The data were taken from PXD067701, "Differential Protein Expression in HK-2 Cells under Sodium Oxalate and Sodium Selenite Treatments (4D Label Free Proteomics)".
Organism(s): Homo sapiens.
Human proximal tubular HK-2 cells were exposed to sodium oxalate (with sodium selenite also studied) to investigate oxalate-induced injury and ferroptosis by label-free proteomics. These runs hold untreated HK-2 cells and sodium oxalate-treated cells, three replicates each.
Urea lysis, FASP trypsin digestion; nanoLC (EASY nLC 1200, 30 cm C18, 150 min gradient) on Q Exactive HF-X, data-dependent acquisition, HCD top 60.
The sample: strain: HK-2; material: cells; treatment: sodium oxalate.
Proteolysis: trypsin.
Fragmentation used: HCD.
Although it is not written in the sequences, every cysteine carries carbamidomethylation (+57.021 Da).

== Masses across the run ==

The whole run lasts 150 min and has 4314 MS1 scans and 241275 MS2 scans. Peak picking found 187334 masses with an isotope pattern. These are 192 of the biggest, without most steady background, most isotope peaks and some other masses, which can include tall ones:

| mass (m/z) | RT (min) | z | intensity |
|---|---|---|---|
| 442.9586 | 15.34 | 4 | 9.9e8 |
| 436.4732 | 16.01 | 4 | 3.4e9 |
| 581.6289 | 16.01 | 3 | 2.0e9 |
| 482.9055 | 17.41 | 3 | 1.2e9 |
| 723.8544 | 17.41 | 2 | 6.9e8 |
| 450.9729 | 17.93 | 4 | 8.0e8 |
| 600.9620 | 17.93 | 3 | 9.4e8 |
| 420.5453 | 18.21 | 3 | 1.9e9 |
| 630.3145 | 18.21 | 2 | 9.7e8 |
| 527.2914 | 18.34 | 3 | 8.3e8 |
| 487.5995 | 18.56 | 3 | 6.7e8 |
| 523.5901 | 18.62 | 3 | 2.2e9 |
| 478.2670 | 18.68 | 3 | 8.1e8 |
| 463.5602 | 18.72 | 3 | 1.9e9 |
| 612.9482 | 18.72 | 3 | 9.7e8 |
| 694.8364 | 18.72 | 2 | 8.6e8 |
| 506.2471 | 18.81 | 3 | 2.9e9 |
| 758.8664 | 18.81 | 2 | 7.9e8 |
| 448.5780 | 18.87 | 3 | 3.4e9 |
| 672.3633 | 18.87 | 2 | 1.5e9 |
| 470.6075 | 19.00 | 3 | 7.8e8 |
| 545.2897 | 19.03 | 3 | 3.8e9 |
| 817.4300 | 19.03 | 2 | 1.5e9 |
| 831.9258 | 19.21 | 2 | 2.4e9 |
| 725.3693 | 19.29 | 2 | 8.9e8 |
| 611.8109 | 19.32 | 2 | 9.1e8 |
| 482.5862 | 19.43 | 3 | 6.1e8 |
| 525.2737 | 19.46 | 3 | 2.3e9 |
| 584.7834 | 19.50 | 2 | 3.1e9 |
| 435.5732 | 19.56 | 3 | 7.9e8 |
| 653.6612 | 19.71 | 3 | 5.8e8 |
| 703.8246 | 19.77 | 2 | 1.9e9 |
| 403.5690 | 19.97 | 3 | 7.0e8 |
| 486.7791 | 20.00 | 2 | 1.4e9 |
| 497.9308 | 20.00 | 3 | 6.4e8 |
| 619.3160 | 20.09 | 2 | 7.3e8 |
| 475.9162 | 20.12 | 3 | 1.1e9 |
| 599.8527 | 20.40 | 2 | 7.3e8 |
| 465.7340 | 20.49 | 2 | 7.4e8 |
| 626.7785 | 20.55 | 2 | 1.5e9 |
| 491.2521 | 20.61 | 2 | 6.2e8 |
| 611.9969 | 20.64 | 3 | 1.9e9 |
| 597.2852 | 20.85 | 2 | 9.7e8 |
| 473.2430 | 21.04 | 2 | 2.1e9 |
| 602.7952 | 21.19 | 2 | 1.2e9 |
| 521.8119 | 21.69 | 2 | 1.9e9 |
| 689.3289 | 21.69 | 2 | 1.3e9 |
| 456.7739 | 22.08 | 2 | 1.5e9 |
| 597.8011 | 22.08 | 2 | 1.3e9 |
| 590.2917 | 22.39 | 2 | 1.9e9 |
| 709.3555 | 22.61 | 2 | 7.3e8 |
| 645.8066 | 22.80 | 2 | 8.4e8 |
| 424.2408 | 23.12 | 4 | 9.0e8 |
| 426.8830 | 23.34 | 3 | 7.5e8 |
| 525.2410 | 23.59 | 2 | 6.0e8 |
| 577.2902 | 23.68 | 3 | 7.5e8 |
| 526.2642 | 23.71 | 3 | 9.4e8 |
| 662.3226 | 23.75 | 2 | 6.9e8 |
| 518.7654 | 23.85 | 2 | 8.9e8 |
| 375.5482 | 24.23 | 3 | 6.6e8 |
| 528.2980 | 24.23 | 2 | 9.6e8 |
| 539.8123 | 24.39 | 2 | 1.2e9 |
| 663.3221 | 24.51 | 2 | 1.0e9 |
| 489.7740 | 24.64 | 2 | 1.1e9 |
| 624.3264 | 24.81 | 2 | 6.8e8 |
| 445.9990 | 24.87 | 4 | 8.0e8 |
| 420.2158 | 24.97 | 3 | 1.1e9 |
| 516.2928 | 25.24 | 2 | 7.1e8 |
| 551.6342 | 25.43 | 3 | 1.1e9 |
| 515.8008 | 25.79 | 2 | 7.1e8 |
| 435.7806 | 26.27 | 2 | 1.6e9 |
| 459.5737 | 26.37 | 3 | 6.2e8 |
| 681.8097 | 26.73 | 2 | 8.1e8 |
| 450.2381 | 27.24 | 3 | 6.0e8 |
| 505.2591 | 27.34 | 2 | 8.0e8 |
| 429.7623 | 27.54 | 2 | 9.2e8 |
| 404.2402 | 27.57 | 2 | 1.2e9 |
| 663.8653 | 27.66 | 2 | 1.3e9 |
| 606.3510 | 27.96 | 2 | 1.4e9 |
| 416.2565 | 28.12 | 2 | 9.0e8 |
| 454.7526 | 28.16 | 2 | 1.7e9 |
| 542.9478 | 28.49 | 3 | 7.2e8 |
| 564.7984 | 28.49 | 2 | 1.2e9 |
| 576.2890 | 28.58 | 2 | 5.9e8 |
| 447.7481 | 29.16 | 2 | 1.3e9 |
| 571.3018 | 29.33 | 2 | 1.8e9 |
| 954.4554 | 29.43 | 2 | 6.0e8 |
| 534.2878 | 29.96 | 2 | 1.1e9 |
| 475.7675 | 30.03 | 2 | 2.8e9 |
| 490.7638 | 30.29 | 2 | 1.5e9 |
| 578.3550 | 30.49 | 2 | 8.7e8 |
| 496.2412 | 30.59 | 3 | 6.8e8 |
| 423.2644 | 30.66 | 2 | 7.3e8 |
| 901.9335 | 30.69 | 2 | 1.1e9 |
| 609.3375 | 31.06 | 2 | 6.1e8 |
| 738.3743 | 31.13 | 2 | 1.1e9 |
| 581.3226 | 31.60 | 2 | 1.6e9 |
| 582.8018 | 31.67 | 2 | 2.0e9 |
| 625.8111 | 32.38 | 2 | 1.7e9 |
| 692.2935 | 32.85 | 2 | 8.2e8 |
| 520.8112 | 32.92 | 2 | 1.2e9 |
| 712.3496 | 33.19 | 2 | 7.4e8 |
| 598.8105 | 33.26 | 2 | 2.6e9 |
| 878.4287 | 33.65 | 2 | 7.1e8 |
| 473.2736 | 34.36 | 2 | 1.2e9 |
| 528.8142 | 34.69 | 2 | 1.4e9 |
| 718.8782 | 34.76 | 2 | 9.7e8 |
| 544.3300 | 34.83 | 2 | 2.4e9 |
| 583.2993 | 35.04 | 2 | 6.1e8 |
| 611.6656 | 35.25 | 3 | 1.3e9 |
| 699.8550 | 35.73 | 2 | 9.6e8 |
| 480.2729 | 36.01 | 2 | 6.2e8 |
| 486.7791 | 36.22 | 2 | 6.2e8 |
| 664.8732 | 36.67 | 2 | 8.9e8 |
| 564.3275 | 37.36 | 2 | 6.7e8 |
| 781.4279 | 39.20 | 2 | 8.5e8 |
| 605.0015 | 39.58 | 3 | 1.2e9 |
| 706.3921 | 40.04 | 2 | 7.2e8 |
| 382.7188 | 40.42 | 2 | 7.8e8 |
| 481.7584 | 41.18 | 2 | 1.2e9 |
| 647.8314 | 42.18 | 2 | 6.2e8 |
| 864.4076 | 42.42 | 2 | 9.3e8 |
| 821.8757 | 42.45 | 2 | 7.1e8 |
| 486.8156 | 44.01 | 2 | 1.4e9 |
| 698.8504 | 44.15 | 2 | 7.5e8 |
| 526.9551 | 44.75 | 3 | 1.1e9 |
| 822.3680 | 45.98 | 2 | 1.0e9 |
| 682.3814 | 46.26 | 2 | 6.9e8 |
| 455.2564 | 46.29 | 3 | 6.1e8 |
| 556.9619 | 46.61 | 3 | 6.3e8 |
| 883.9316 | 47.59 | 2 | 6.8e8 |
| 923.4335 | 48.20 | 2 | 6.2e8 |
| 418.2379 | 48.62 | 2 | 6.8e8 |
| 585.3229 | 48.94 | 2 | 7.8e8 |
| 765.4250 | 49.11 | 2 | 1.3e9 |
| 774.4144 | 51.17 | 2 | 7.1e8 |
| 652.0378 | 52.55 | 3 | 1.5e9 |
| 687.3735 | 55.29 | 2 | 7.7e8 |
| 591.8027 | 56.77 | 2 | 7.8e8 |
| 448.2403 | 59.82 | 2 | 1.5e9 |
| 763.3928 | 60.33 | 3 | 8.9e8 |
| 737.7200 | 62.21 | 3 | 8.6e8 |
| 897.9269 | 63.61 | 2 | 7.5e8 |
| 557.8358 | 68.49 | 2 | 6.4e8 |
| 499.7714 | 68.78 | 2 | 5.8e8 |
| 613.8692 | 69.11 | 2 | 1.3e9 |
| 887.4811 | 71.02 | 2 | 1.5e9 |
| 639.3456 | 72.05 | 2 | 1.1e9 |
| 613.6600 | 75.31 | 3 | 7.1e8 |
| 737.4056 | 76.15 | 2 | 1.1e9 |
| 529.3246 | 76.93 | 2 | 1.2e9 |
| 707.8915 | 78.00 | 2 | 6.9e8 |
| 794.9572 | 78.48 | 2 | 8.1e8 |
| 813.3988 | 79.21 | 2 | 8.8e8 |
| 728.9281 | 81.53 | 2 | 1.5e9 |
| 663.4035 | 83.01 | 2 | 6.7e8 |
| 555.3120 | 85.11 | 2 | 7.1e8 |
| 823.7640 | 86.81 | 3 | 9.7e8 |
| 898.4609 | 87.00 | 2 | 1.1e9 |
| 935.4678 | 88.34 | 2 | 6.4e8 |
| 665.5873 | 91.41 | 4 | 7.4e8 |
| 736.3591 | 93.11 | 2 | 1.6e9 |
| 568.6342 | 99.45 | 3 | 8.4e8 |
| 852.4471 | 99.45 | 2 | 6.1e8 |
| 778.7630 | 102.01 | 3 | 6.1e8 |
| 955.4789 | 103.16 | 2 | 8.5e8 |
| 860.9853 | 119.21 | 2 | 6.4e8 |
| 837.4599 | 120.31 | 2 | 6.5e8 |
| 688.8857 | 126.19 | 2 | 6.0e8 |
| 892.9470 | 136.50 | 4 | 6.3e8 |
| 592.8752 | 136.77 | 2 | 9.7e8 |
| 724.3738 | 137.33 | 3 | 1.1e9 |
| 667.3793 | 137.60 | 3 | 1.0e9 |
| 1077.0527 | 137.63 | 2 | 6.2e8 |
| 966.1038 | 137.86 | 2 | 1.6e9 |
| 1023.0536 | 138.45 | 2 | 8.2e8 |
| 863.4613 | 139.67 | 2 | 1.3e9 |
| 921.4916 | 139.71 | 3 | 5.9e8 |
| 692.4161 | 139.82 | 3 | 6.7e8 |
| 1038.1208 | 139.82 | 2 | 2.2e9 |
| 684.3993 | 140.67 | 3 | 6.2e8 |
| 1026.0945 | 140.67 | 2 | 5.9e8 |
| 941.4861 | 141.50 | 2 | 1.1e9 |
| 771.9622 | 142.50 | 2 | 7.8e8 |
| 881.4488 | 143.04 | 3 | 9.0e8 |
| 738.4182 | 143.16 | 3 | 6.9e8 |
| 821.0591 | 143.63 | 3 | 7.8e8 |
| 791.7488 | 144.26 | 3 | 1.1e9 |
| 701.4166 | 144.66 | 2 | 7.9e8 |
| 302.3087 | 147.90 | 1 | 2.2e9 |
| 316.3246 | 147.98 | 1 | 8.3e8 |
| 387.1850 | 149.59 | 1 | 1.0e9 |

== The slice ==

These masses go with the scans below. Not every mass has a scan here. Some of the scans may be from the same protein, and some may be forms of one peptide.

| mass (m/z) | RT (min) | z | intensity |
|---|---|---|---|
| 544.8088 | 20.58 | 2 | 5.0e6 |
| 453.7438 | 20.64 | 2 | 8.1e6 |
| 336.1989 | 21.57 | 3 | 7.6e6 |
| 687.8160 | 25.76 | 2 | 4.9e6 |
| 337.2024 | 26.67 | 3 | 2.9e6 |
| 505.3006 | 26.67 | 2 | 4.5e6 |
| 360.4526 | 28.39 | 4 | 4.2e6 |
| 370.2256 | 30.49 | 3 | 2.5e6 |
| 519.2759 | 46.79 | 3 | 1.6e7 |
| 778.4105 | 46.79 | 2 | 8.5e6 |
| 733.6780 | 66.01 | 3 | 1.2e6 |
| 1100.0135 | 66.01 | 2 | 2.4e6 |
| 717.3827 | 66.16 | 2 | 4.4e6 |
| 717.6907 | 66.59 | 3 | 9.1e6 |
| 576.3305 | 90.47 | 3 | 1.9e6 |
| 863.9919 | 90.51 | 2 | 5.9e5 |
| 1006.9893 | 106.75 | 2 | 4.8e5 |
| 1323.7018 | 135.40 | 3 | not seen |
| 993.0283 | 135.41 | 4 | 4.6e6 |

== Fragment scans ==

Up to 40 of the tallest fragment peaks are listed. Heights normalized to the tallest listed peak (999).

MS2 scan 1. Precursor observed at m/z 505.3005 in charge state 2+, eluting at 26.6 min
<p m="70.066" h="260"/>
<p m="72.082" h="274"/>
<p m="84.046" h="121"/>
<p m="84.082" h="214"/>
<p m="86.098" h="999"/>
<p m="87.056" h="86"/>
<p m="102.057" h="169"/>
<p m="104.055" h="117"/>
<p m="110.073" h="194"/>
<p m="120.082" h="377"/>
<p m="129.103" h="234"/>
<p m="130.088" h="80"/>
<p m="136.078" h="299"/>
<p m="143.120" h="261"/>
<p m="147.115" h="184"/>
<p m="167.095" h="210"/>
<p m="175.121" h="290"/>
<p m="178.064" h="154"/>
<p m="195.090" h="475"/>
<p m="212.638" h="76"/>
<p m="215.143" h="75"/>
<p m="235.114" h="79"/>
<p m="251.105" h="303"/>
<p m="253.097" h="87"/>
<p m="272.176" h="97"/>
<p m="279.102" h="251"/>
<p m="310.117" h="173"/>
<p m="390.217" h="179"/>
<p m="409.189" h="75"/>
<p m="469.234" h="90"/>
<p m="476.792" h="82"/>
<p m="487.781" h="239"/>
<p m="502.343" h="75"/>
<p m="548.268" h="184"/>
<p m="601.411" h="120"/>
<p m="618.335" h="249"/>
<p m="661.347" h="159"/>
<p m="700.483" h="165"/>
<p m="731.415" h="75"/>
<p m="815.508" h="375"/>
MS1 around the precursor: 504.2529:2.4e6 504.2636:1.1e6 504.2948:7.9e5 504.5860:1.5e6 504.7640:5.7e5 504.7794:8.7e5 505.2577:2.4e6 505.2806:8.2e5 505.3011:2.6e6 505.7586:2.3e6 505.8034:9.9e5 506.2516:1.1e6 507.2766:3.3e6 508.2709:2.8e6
Candidate: GHDVVTLLR
Posterior probability: 0.99
Peak annotations:
- 72.08: Imm-V
- 86.10: Imm-L/I
- 110.07: Imm-H
- 167.10: a2
- 175.12: y1
- 195.09: b2
- 215.14: internal TL
- 253.10: internal HD
- 310.12: b3
- 409.19: b4
- 476.79: y8²⁺
- 502.34: y4
- 601.41: y5
- 700.48: y6
- 815.51: y7

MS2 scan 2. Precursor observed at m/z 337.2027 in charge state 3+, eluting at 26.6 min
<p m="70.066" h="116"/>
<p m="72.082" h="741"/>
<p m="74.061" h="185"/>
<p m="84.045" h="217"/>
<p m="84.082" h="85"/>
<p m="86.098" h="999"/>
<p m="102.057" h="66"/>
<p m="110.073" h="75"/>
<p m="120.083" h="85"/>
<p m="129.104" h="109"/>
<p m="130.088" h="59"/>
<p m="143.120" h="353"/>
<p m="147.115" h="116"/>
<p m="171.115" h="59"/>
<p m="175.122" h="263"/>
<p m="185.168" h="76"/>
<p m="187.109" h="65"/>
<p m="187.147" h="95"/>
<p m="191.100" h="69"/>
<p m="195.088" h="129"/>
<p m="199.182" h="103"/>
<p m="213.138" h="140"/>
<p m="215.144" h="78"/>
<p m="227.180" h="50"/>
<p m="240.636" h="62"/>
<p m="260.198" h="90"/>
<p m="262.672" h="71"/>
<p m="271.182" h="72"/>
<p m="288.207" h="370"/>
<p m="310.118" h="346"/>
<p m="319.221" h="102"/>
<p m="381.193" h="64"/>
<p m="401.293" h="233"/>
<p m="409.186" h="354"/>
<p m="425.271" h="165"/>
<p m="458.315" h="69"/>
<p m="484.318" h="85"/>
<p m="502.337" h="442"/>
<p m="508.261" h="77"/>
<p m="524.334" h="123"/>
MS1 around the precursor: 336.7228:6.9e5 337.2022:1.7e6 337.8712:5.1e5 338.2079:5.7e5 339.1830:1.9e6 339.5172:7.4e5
Same neutral mass as scan 1, at another charge and at about the same time. Shared peaks include scan 1's b2, b3, b4, y1 and y4.
Candidate: GHDVVTLLR
Posterior probability: 0.99
Peak annotations:
- 72.08: Imm-V
- 74.06: Imm-T
- 86.10: Imm-L/I
- 110.07: Imm-H
- 175.12: y1
- 195.09: b2
- 199.18: internal LL-CO
- 227.18: internal LL
- 271.18: y2-NH3
- 288.21: y2
- 310.12: b3
- 381.19: a4
- 401.29: y3
- 409.19: b4
- 484.32: y4-H2O
- 502.34: y4
- 508.26: b5

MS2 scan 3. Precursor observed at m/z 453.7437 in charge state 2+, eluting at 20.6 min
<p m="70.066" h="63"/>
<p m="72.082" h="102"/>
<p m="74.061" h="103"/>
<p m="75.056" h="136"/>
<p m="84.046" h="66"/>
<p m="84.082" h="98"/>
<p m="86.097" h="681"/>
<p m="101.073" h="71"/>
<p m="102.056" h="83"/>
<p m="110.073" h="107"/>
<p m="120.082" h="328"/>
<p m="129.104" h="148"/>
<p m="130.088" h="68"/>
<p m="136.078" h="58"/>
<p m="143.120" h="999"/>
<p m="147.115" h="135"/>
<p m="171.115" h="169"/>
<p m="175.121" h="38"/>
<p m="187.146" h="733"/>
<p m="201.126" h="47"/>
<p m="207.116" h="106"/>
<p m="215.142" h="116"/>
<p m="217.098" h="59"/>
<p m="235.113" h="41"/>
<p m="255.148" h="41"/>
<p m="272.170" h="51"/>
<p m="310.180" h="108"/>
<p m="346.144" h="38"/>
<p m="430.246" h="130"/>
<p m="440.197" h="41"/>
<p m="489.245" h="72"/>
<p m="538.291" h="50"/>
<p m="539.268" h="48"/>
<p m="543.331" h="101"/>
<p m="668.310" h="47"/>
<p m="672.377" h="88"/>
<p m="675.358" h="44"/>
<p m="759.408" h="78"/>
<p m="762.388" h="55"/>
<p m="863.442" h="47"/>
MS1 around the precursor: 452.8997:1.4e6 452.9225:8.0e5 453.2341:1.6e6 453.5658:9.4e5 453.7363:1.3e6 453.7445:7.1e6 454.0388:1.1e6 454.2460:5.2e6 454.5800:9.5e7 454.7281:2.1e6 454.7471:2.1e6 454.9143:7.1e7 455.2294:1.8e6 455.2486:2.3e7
Candidate: FSELSAPR
Posterior probability: 0.98
Peak annotations:
- 70.07: Imm-P
- 84.05: Imm-E-H2O
- 86.10: Imm-L/I
- 102.06: Imm-E
- 120.08: Imm-F
- 175.12: y1
- 207.12: a2
- 217.10: b2-H2O
- 235.11: b2
- 255.15: y2-NH3
- 346.14: b3-H2O
- 430.25: y4
- 543.33: y5
- 672.38: y6
- 759.41: y7

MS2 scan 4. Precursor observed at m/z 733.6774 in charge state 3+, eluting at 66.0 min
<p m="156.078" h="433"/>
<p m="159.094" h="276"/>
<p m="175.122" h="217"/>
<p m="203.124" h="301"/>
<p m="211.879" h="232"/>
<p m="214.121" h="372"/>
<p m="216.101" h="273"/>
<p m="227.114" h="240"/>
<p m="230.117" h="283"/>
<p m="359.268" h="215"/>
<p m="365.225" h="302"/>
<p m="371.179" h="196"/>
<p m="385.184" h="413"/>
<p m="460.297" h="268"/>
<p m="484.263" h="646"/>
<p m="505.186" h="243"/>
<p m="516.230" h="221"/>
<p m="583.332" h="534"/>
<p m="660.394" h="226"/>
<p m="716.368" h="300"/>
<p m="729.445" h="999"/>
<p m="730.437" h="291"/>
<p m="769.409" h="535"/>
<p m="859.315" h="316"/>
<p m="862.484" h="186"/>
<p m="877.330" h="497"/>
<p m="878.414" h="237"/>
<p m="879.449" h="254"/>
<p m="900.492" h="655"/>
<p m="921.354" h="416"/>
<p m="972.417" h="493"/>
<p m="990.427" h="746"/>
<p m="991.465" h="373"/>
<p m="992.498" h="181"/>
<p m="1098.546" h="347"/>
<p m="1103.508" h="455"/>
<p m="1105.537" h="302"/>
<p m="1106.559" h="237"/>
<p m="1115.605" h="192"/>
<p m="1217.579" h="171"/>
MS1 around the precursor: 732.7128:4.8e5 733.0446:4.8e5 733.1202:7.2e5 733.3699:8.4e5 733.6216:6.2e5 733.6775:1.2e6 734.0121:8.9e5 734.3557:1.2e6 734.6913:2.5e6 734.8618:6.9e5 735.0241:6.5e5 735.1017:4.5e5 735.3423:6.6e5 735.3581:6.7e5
Candidate: SGMNDPDFGYSQGNPCILVK
Posterior probability: 0.85
Runners-up: something else [0.15]
Peak annotations:
- 359.27: y3
- 365.23: y6²⁺
- 371.18: internal PCI
- 484.26: internal PCIL
- 505.19: b5
- 583.33: internal PCILV
- 729.45: y6
- 921.35: b9
- 1115.61: y10

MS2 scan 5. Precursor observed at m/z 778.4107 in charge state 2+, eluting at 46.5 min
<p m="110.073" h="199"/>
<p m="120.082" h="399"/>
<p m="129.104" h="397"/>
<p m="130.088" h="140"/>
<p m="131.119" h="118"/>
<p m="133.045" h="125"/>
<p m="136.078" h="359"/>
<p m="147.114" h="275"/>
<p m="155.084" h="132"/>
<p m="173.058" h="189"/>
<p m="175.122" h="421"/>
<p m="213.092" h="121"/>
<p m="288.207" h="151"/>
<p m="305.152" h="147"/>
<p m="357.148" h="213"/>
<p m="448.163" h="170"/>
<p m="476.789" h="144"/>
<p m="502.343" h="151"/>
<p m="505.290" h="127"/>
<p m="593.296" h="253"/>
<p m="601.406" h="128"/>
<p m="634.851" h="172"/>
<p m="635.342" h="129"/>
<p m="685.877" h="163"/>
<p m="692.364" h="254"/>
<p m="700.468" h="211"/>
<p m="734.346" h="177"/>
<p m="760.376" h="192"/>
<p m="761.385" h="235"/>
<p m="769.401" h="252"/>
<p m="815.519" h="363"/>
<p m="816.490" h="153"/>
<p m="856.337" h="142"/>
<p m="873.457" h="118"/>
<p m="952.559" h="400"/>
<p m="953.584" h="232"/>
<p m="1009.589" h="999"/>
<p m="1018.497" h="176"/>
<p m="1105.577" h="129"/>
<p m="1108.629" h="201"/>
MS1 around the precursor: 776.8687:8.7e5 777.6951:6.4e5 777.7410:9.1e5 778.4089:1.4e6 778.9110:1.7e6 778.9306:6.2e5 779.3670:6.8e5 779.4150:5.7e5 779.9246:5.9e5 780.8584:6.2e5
Compared with scan 1, this peptide measures about 546.22 Da heavier. The peaks in common include that scan's y1, y4, y5, y6, y7 and y8²⁺. Moved by the same mass: that scan's b3 to 856.34 (b8 here).
Candidate: ATDCVGHDVVTLLR
Posterior probability: 0.99
Peak annotations:
- 110.07: Imm-H
- 133.05: Imm-C(cam)
- 155.08: b2-H2O
- 175.12: y1
- 288.21: y2
- 448.16: b4
- 476.79: y8²⁺
- 502.34: y4
- 505.29: y9²⁺
- 601.41: y5
- 634.85: y11²⁺
- 692.36: y12²⁺
- 700.47: y6
- 769.40: precursor-H2O²⁺
- 815.52: y7
- 856.34: b8
- 952.56: y8
- 1009.59: y9

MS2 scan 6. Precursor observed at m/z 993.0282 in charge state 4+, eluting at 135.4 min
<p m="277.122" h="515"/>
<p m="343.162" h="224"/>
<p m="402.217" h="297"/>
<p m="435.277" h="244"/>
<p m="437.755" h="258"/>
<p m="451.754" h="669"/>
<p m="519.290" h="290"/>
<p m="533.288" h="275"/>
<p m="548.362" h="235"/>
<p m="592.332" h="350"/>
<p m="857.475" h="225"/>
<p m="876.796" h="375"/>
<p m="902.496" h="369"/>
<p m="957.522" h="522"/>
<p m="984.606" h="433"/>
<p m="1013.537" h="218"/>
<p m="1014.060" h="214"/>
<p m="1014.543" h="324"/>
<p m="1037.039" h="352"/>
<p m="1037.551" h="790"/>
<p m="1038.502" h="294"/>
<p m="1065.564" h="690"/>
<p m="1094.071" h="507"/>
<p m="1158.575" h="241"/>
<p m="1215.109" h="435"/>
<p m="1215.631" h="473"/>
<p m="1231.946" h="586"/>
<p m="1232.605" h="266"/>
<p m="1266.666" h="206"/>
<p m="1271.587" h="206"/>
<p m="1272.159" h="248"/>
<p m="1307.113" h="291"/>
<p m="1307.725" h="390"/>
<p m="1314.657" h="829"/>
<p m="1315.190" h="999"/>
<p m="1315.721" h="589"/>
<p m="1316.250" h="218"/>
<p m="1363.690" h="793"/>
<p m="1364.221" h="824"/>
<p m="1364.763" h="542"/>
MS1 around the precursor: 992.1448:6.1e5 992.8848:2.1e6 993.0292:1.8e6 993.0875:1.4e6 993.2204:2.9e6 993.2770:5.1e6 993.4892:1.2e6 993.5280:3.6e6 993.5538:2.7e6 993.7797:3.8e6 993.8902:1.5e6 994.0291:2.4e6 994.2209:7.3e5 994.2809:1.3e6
Candidate: FEPPLFHPNVYPSGTVCLSILEEDKDWRPAITIK
Posterior probability: 0.60
Runners-up: something else [0.40]
Peak annotations:
- 277.12: b2
- 857.48: y14²⁺
- 876.80: y23³⁺
- 957.52: y16²⁺
- 984.61: y8
- 1014.06: y17²⁺
- 1094.07: y18²⁺

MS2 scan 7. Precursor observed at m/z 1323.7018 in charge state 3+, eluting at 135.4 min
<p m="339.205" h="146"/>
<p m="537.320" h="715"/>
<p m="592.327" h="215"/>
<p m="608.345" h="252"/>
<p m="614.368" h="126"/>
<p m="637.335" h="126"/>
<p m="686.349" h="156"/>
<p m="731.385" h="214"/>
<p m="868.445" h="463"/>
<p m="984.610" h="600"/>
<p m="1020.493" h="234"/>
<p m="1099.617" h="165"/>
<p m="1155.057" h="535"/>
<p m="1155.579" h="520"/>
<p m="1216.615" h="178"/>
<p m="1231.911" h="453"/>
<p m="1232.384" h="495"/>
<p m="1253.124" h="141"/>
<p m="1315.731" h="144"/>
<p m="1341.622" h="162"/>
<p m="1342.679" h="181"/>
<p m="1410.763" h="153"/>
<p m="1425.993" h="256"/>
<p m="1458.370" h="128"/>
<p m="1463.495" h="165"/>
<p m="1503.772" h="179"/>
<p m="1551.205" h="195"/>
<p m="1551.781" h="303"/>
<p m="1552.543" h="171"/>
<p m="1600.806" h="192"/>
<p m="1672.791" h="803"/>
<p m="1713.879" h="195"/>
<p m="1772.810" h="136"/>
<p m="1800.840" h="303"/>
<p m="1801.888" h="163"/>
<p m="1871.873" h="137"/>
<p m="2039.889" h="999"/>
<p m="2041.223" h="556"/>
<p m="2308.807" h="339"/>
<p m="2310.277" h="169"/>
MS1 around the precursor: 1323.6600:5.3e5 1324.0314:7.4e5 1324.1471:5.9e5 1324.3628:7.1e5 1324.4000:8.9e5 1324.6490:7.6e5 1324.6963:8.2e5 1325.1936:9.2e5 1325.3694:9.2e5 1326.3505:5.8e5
Candidate: FEPPLFHPNVYPSGTVCLSILEEDKDWRPAITIK
Posterior probability: 0.60
Runners-up: something else [0.40]
Peak annotations:
- 614.37: y10²⁺
- 731.39: b6
- 868.45: b7
- 984.61: y8
- 1099.62: y9

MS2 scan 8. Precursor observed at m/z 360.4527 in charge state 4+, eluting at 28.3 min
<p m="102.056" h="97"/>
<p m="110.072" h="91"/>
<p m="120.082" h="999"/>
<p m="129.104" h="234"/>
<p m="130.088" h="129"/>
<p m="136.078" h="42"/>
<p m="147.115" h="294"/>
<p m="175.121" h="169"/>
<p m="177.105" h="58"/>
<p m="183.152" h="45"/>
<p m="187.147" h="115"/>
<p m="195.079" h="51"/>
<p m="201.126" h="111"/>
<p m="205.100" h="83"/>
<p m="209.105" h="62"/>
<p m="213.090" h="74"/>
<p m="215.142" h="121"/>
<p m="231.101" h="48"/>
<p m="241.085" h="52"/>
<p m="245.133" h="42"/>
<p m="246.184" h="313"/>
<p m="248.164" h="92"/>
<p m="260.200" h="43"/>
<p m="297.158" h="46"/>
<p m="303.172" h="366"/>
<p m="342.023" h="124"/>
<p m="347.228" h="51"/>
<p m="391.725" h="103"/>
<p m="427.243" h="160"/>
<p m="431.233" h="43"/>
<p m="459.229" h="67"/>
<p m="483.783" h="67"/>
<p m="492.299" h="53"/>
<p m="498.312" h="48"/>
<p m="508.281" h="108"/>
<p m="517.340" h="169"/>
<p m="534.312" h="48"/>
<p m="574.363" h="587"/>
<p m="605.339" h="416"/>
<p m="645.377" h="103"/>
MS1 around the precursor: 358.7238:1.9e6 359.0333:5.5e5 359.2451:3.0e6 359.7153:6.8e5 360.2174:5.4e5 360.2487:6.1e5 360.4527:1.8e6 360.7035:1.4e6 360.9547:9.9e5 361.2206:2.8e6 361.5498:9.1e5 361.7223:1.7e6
Candidate: IEETLAHFHLTK
Posterior probability: 0.99
Peak annotations:
- 102.06: Imm-E
- 110.07: Imm-H
- 120.08: Imm-F
- 129.10: y1-H2O
- 130.09: y1-NH3
- 147.12: y1
- 215.14: a2
- 248.16: y2
- 391.73: y6²⁺
- 427.24: y7²⁺
- 483.78: y8²⁺
- 498.31: y4
- 534.31: y9²⁺
- 645.38: y5

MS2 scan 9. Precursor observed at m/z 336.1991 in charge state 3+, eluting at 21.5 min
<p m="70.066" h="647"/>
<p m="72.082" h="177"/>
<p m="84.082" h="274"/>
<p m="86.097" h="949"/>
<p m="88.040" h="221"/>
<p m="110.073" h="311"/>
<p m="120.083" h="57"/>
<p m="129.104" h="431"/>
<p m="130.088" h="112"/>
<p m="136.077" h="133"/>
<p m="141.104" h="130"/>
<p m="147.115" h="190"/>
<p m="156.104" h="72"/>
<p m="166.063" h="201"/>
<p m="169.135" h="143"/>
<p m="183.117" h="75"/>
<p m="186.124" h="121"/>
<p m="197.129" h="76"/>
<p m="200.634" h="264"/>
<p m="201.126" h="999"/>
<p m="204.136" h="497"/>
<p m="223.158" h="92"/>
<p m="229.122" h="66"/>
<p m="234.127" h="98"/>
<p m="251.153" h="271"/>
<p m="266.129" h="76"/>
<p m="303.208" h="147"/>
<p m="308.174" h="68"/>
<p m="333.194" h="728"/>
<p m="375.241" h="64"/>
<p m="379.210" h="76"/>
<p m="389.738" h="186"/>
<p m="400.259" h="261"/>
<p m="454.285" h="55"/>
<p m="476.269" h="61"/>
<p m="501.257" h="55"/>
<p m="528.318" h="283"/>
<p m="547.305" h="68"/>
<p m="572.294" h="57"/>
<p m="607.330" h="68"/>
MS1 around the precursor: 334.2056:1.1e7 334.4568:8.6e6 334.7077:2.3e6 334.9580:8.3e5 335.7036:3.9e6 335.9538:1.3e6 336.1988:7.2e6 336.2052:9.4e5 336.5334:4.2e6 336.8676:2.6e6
Candidate: DLIHGAPVGK
Posterior probability: 0.99
Peak annotations:
- 70.07: Imm-P
- 72.08: Imm-V
- 84.08: Imm-K-NH3
- 86.10: Imm-L/I
- 88.04: a1
- 110.07: Imm-H
- 129.10: y1-H2O
- 130.09: y1-NH3
- 147.12: y1
- 169.14: internal PV-CO
- 186.12: y2-H2O
- 197.13: internal PV
- 200.63: y4²⁺
- 201.13: a2
- 204.14: y2
- 223.16: internal IH-CO
- 229.12: b2
- 251.15: internal IH
- 266.13: internal HGA
- 303.21: y3
- 308.17: internal IHG
- 333.19: y7²⁺
- 389.74: y8²⁺
- 400.26: y4
- 528.32: y6
- 607.33: b6

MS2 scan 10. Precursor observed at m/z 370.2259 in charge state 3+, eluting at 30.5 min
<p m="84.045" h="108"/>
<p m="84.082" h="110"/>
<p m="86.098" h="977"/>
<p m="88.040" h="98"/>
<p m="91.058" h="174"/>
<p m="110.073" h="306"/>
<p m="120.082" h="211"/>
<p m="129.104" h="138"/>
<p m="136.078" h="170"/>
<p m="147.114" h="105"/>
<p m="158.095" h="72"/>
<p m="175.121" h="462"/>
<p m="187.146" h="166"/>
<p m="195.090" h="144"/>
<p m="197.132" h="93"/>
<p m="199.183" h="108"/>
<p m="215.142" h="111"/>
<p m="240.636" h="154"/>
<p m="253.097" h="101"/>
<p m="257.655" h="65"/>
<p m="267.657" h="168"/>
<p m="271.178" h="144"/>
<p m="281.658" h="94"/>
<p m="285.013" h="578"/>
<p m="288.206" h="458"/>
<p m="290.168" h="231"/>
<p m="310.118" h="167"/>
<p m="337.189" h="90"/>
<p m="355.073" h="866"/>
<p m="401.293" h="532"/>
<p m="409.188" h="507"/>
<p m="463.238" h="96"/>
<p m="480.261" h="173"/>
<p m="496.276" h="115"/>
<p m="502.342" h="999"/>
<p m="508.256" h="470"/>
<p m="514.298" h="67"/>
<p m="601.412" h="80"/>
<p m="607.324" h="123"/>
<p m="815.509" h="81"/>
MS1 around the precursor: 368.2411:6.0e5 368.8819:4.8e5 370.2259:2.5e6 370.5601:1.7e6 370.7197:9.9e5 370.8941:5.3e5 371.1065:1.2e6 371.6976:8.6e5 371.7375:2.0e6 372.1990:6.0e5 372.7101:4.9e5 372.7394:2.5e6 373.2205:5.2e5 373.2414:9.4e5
Relative to scan 1, this peptide measures about 99.07 Da heavier. The peaks in common include that scan's y1, y4, y5 and y7. Shifted by that mass: scan 1's b3 to 409.19 (b4 here), b4 to 508.26 (b5 here).
Candidate: VGHDVVTLLR
Posterior probability: 0.99
Peak annotations:
- 86.10: Imm-L/I
- 88.04: Imm-D
- 110.07: Imm-H
- 129.10: a2
- 158.10: y1-NH3
- 175.12: y1
- 187.15: internal TL-CO
- 195.09: internal GH
- 197.13: internal TL-H2O
- 215.14: internal TL
- 253.10: internal HD
- 271.18: y2-NH3
- 288.21: y2
- 310.12: internal GHD
- 401.29: y3
- 409.19: b4
- 480.26: a5
- 502.34: y4
- 508.26: b5
- 601.41: y5
- 607.32: b6
- 815.51: y7

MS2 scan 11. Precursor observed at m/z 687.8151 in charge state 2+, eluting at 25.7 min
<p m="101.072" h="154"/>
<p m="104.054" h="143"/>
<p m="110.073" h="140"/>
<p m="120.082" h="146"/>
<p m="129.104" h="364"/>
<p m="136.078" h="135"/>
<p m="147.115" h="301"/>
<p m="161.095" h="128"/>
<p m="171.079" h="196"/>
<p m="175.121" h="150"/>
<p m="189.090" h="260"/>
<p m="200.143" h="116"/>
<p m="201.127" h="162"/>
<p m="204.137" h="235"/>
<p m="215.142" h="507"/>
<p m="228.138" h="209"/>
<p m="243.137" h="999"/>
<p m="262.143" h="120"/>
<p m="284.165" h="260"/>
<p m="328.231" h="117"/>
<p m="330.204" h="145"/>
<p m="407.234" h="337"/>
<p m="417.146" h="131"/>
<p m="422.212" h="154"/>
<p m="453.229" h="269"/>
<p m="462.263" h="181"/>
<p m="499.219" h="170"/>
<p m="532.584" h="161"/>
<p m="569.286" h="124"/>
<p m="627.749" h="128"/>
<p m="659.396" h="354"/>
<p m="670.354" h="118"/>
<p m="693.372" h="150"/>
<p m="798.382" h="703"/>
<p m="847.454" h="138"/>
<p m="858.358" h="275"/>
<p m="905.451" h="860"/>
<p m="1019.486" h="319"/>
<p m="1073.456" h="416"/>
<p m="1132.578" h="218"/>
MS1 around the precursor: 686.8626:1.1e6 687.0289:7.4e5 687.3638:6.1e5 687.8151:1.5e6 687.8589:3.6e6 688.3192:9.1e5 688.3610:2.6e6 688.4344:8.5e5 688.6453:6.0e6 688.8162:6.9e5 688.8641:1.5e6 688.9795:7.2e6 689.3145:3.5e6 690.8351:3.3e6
Candidate: STLSQCEFSMGK
Posterior probability: 0.99
Peak annotations:
- 101.07: Imm-Q
- 104.05: Imm-M
- 120.08: Imm-F
- 129.10: y1-H2O
- 147.12: y1
- 161.10: a2
- 171.08: b2-H2O
- 189.09: b2
- 204.14: y2
- 284.17: b3-H2O
- 422.21: y4
- 569.29: y5
- 858.36: y7
- 1073.46: y9

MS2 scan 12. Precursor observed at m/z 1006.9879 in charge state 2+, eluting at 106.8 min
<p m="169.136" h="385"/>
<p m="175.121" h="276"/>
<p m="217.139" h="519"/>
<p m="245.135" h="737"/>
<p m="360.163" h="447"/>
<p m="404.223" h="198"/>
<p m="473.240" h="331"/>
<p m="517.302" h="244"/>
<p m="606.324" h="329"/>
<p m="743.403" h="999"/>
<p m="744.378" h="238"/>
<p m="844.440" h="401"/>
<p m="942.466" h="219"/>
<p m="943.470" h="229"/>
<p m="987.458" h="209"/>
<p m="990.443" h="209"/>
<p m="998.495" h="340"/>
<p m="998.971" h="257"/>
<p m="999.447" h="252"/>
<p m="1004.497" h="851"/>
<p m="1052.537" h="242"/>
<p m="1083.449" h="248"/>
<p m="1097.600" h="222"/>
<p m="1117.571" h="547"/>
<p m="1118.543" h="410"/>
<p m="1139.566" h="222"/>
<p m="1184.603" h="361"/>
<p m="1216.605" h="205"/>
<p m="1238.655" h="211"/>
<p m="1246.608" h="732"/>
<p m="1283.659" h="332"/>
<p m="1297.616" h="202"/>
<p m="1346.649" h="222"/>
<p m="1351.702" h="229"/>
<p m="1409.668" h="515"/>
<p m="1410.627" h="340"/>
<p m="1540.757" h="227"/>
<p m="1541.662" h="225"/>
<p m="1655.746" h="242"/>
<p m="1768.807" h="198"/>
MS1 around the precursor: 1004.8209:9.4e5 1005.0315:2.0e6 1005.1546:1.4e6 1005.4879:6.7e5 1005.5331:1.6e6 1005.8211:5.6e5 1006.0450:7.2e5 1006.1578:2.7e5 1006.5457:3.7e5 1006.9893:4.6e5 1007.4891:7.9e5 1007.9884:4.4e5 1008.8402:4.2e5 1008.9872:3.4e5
Candidate: LMLDMYELCTPELQEK
Posterior probability: 0.99
Peak annotations:
- 217.14: a2
- 245.14: b2
- 360.16: internal MLD
- 404.22: y3
- 473.24: b4
- 517.30: y4
- 743.40: y6
- 844.44: y7
- 987.46: y8-NH3
- 1004.50: y8
- 1117.57: y9
- 1246.61: y10
- 1409.67: y11
- 1655.75: y13
- 1768.81: y14

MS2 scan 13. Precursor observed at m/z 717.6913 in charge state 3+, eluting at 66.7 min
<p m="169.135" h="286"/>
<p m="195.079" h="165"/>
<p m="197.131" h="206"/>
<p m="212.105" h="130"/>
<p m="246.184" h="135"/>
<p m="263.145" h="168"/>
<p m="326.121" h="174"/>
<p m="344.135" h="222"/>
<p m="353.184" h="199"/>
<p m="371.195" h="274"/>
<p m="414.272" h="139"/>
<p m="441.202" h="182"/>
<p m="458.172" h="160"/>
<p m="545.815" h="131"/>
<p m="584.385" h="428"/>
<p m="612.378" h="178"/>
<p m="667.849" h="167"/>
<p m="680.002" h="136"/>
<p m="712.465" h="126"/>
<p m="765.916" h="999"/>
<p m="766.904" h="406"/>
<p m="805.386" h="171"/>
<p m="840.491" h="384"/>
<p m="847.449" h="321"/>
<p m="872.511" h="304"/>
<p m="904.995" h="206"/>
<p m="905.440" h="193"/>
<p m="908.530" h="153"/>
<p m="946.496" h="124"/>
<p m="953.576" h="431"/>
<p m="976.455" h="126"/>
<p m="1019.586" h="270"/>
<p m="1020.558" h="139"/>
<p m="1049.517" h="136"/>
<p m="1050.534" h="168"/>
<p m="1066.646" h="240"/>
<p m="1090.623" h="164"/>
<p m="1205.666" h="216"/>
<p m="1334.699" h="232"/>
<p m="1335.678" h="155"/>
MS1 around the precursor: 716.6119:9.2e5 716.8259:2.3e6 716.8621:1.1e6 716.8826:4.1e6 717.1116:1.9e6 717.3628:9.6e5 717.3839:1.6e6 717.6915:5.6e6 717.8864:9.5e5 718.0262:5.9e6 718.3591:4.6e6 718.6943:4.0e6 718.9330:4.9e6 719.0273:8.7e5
Candidate: NPMDYPVEDAFCKPQLVK
Posterior probability: 0.99
Peak annotations:
- 169.14: internal PV-CO
- 195.08: b2-NH3
- 197.13: internal PV
- 212.11: b2
- 246.18: y2
- 326.12: b3-NH3
- 344.14: internal PMD
- 441.20: internal PVED
- 458.17: b4
- 545.82: y9²⁺
- 584.39: y5
- 667.85: y11²⁺
- 765.92: y13²⁺
- 847.45: y14²⁺
- 872.51: y7
- 1019.59: y8
- 1090.62: y9
- 1205.67: y10
- 1334.70: y11

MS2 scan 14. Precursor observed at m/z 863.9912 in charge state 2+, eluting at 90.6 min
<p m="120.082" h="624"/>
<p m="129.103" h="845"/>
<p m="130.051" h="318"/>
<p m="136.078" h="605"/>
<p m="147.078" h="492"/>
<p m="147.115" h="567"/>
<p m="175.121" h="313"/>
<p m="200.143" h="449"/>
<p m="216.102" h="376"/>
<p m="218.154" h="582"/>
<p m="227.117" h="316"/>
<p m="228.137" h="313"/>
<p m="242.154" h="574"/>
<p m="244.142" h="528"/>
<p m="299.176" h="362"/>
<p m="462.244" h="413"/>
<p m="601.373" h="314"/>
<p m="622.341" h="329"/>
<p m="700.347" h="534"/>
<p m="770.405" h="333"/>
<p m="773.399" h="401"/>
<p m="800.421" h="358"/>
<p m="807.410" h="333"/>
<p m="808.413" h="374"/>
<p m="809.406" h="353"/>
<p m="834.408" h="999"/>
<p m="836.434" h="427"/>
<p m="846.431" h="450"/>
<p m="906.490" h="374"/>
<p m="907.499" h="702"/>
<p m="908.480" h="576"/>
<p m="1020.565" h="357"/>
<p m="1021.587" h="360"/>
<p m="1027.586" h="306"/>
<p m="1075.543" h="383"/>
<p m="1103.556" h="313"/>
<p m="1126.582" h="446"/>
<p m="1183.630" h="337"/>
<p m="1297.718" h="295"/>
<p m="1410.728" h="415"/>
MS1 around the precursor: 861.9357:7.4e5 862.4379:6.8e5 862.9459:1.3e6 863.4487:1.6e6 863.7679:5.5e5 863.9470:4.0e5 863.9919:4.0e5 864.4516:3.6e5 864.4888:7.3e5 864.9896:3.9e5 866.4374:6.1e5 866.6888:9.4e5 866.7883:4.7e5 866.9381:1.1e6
Candidate: SRPPFDVVIDGLNVAK
Posterior probability: 0.90
Peak annotations:
- 120.08: Imm-F
- 129.10: y1-H2O
- 147.12: y1
- 200.14: y2-H2O
- 218.15: y2
- 227.12: b2-NH3
- 244.14: b2
- 601.37: y6
- 700.35: b6
- 1126.58: b10
- 1183.63: b11
- 1410.73: b13

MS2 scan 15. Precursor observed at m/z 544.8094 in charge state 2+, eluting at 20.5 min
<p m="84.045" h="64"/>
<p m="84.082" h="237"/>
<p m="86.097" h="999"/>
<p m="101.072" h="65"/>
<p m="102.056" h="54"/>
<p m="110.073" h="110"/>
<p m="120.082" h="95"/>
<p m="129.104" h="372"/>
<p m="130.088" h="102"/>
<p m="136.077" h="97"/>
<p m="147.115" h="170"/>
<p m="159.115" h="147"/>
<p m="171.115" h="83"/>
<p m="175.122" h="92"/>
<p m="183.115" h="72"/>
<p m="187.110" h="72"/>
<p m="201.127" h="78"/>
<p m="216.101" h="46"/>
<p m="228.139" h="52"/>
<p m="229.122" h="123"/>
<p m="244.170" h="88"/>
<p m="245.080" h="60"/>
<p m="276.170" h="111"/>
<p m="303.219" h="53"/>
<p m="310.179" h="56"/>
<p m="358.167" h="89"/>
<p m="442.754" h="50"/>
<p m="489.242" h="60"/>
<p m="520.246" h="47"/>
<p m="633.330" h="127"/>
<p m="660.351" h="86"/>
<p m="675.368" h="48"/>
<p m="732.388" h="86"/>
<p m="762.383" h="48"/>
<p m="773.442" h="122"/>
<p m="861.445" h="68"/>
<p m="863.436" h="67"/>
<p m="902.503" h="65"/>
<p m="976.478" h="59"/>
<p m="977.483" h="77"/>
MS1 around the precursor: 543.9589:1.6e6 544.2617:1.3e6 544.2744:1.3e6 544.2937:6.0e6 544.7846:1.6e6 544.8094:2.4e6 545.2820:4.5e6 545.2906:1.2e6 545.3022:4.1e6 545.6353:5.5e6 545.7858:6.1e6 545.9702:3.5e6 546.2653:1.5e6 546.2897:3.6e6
Candidate: SVEDKLELR
Posterior probability: 0.25
Runners-up: something else [0.75]
Peak annotations:
- 84.05: Imm-E-H2O
- 84.08: Imm-K-NH3
- 86.10: Imm-L/I
- 102.06: Imm-E
- 159.12: a2
- 175.12: y1
- 187.11: b2
- 442.75: y7-H2O²⁺
- 773.44: y6
- 902.50: y7

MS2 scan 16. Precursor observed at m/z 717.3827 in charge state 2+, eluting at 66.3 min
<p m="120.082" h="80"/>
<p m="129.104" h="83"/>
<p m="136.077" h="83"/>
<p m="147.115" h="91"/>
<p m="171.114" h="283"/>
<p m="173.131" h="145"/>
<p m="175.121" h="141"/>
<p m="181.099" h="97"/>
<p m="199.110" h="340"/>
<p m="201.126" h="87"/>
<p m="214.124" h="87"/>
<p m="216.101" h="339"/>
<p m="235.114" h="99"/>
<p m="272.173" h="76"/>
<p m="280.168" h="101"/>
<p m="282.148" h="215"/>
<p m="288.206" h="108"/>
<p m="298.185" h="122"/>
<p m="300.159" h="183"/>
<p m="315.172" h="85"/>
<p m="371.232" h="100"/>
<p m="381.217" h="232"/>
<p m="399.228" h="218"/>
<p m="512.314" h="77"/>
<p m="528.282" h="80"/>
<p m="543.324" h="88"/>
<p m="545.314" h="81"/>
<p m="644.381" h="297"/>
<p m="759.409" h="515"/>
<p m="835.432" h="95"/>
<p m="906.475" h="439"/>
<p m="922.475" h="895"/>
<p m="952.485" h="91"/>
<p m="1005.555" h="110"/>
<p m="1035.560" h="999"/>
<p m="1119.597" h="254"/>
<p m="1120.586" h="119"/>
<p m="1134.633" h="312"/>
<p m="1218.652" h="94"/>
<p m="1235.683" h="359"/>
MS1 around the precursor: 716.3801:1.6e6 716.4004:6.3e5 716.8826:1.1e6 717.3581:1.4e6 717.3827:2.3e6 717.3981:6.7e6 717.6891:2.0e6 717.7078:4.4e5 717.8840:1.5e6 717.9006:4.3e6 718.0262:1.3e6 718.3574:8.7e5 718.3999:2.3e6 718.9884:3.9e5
Relative to scan 3, this peptide measures about 527.28 Da heavier. Recurring here: scan 3's y1, y5 and y7.
Candidate: TNVNVFSELSAPR
Posterior probability: 0.99
Peak annotations:
- 120.08: Imm-F
- 175.12: y1
- 216.10: b2
- 272.17: y2
- 315.17: b3
- 528.28: b5
- 543.32: y5
- 759.41: y7
- 906.48: y8
- 1005.56: y9
- 1119.60: y10
- 1218.65: y11

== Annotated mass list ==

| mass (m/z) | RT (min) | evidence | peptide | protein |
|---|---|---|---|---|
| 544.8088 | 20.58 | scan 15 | SVEDKLELR (only a guess) | THOC7, if the peptide is right |
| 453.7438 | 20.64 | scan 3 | FSELSAPR | GPRC5A |
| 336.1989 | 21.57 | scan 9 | DLIHGAPVGK | SMC1A |
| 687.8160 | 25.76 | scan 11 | STLSQCEFSMGK | THOC7 |
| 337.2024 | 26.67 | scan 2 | GHDVVTLLR | HK1 |
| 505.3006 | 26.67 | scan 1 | GHDVVTLLR | HK1 |
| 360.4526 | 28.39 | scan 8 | IEETLAHFHLTK | HK1 |
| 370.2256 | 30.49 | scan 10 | VGHDVVTLLR | HK1 |
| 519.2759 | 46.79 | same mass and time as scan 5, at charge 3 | ATDCVGHDVVTLLR | HK1 |
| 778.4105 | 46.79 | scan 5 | ATDCVGHDVVTLLR | HK1 |
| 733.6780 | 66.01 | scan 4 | SGMNDPDFGYSQGNPCILVK | ATP1B3 |
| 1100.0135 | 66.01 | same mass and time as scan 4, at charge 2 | SGMNDPDFGYSQGNPCILVK | ATP1B3 |
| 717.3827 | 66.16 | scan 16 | TNVNVFSELSAPR | GPRC5A |
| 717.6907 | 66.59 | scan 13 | NPMDYPVEDAFCKPQLVK | GPRC5A |
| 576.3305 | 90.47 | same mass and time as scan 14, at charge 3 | SRPPFDVVIDGLNVAK | PRORP |
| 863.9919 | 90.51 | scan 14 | SRPPFDVVIDGLNVAK | PRORP |
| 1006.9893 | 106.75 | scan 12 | LMLDMYELCTPELQEK | USP14 |
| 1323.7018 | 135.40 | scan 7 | FEPPLFHPNVYPSGTVCLSILEEDKDWRPAITIK (uncertain) | UBE2I, if the peptide is right |
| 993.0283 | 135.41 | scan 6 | FEPPLFHPNVYPSGTVCLSILEEDKDWRPAITIK (uncertain) | UBE2I, if the peptide is right |

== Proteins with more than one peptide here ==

- Scans 1, 2, 5, 8 and 10: 4 peptides of Hexokinase-1 (HK1, P19367). These scans cover residues 470-481 and 625-638 of its 917 residues.
- Scans 3, 13 and 16: 3 peptides of Retinoic acid-induced protein 3 (GPRC5A, Q8NFJ5). These scans cover residues 160-172 and 273-290 of its 357 residues.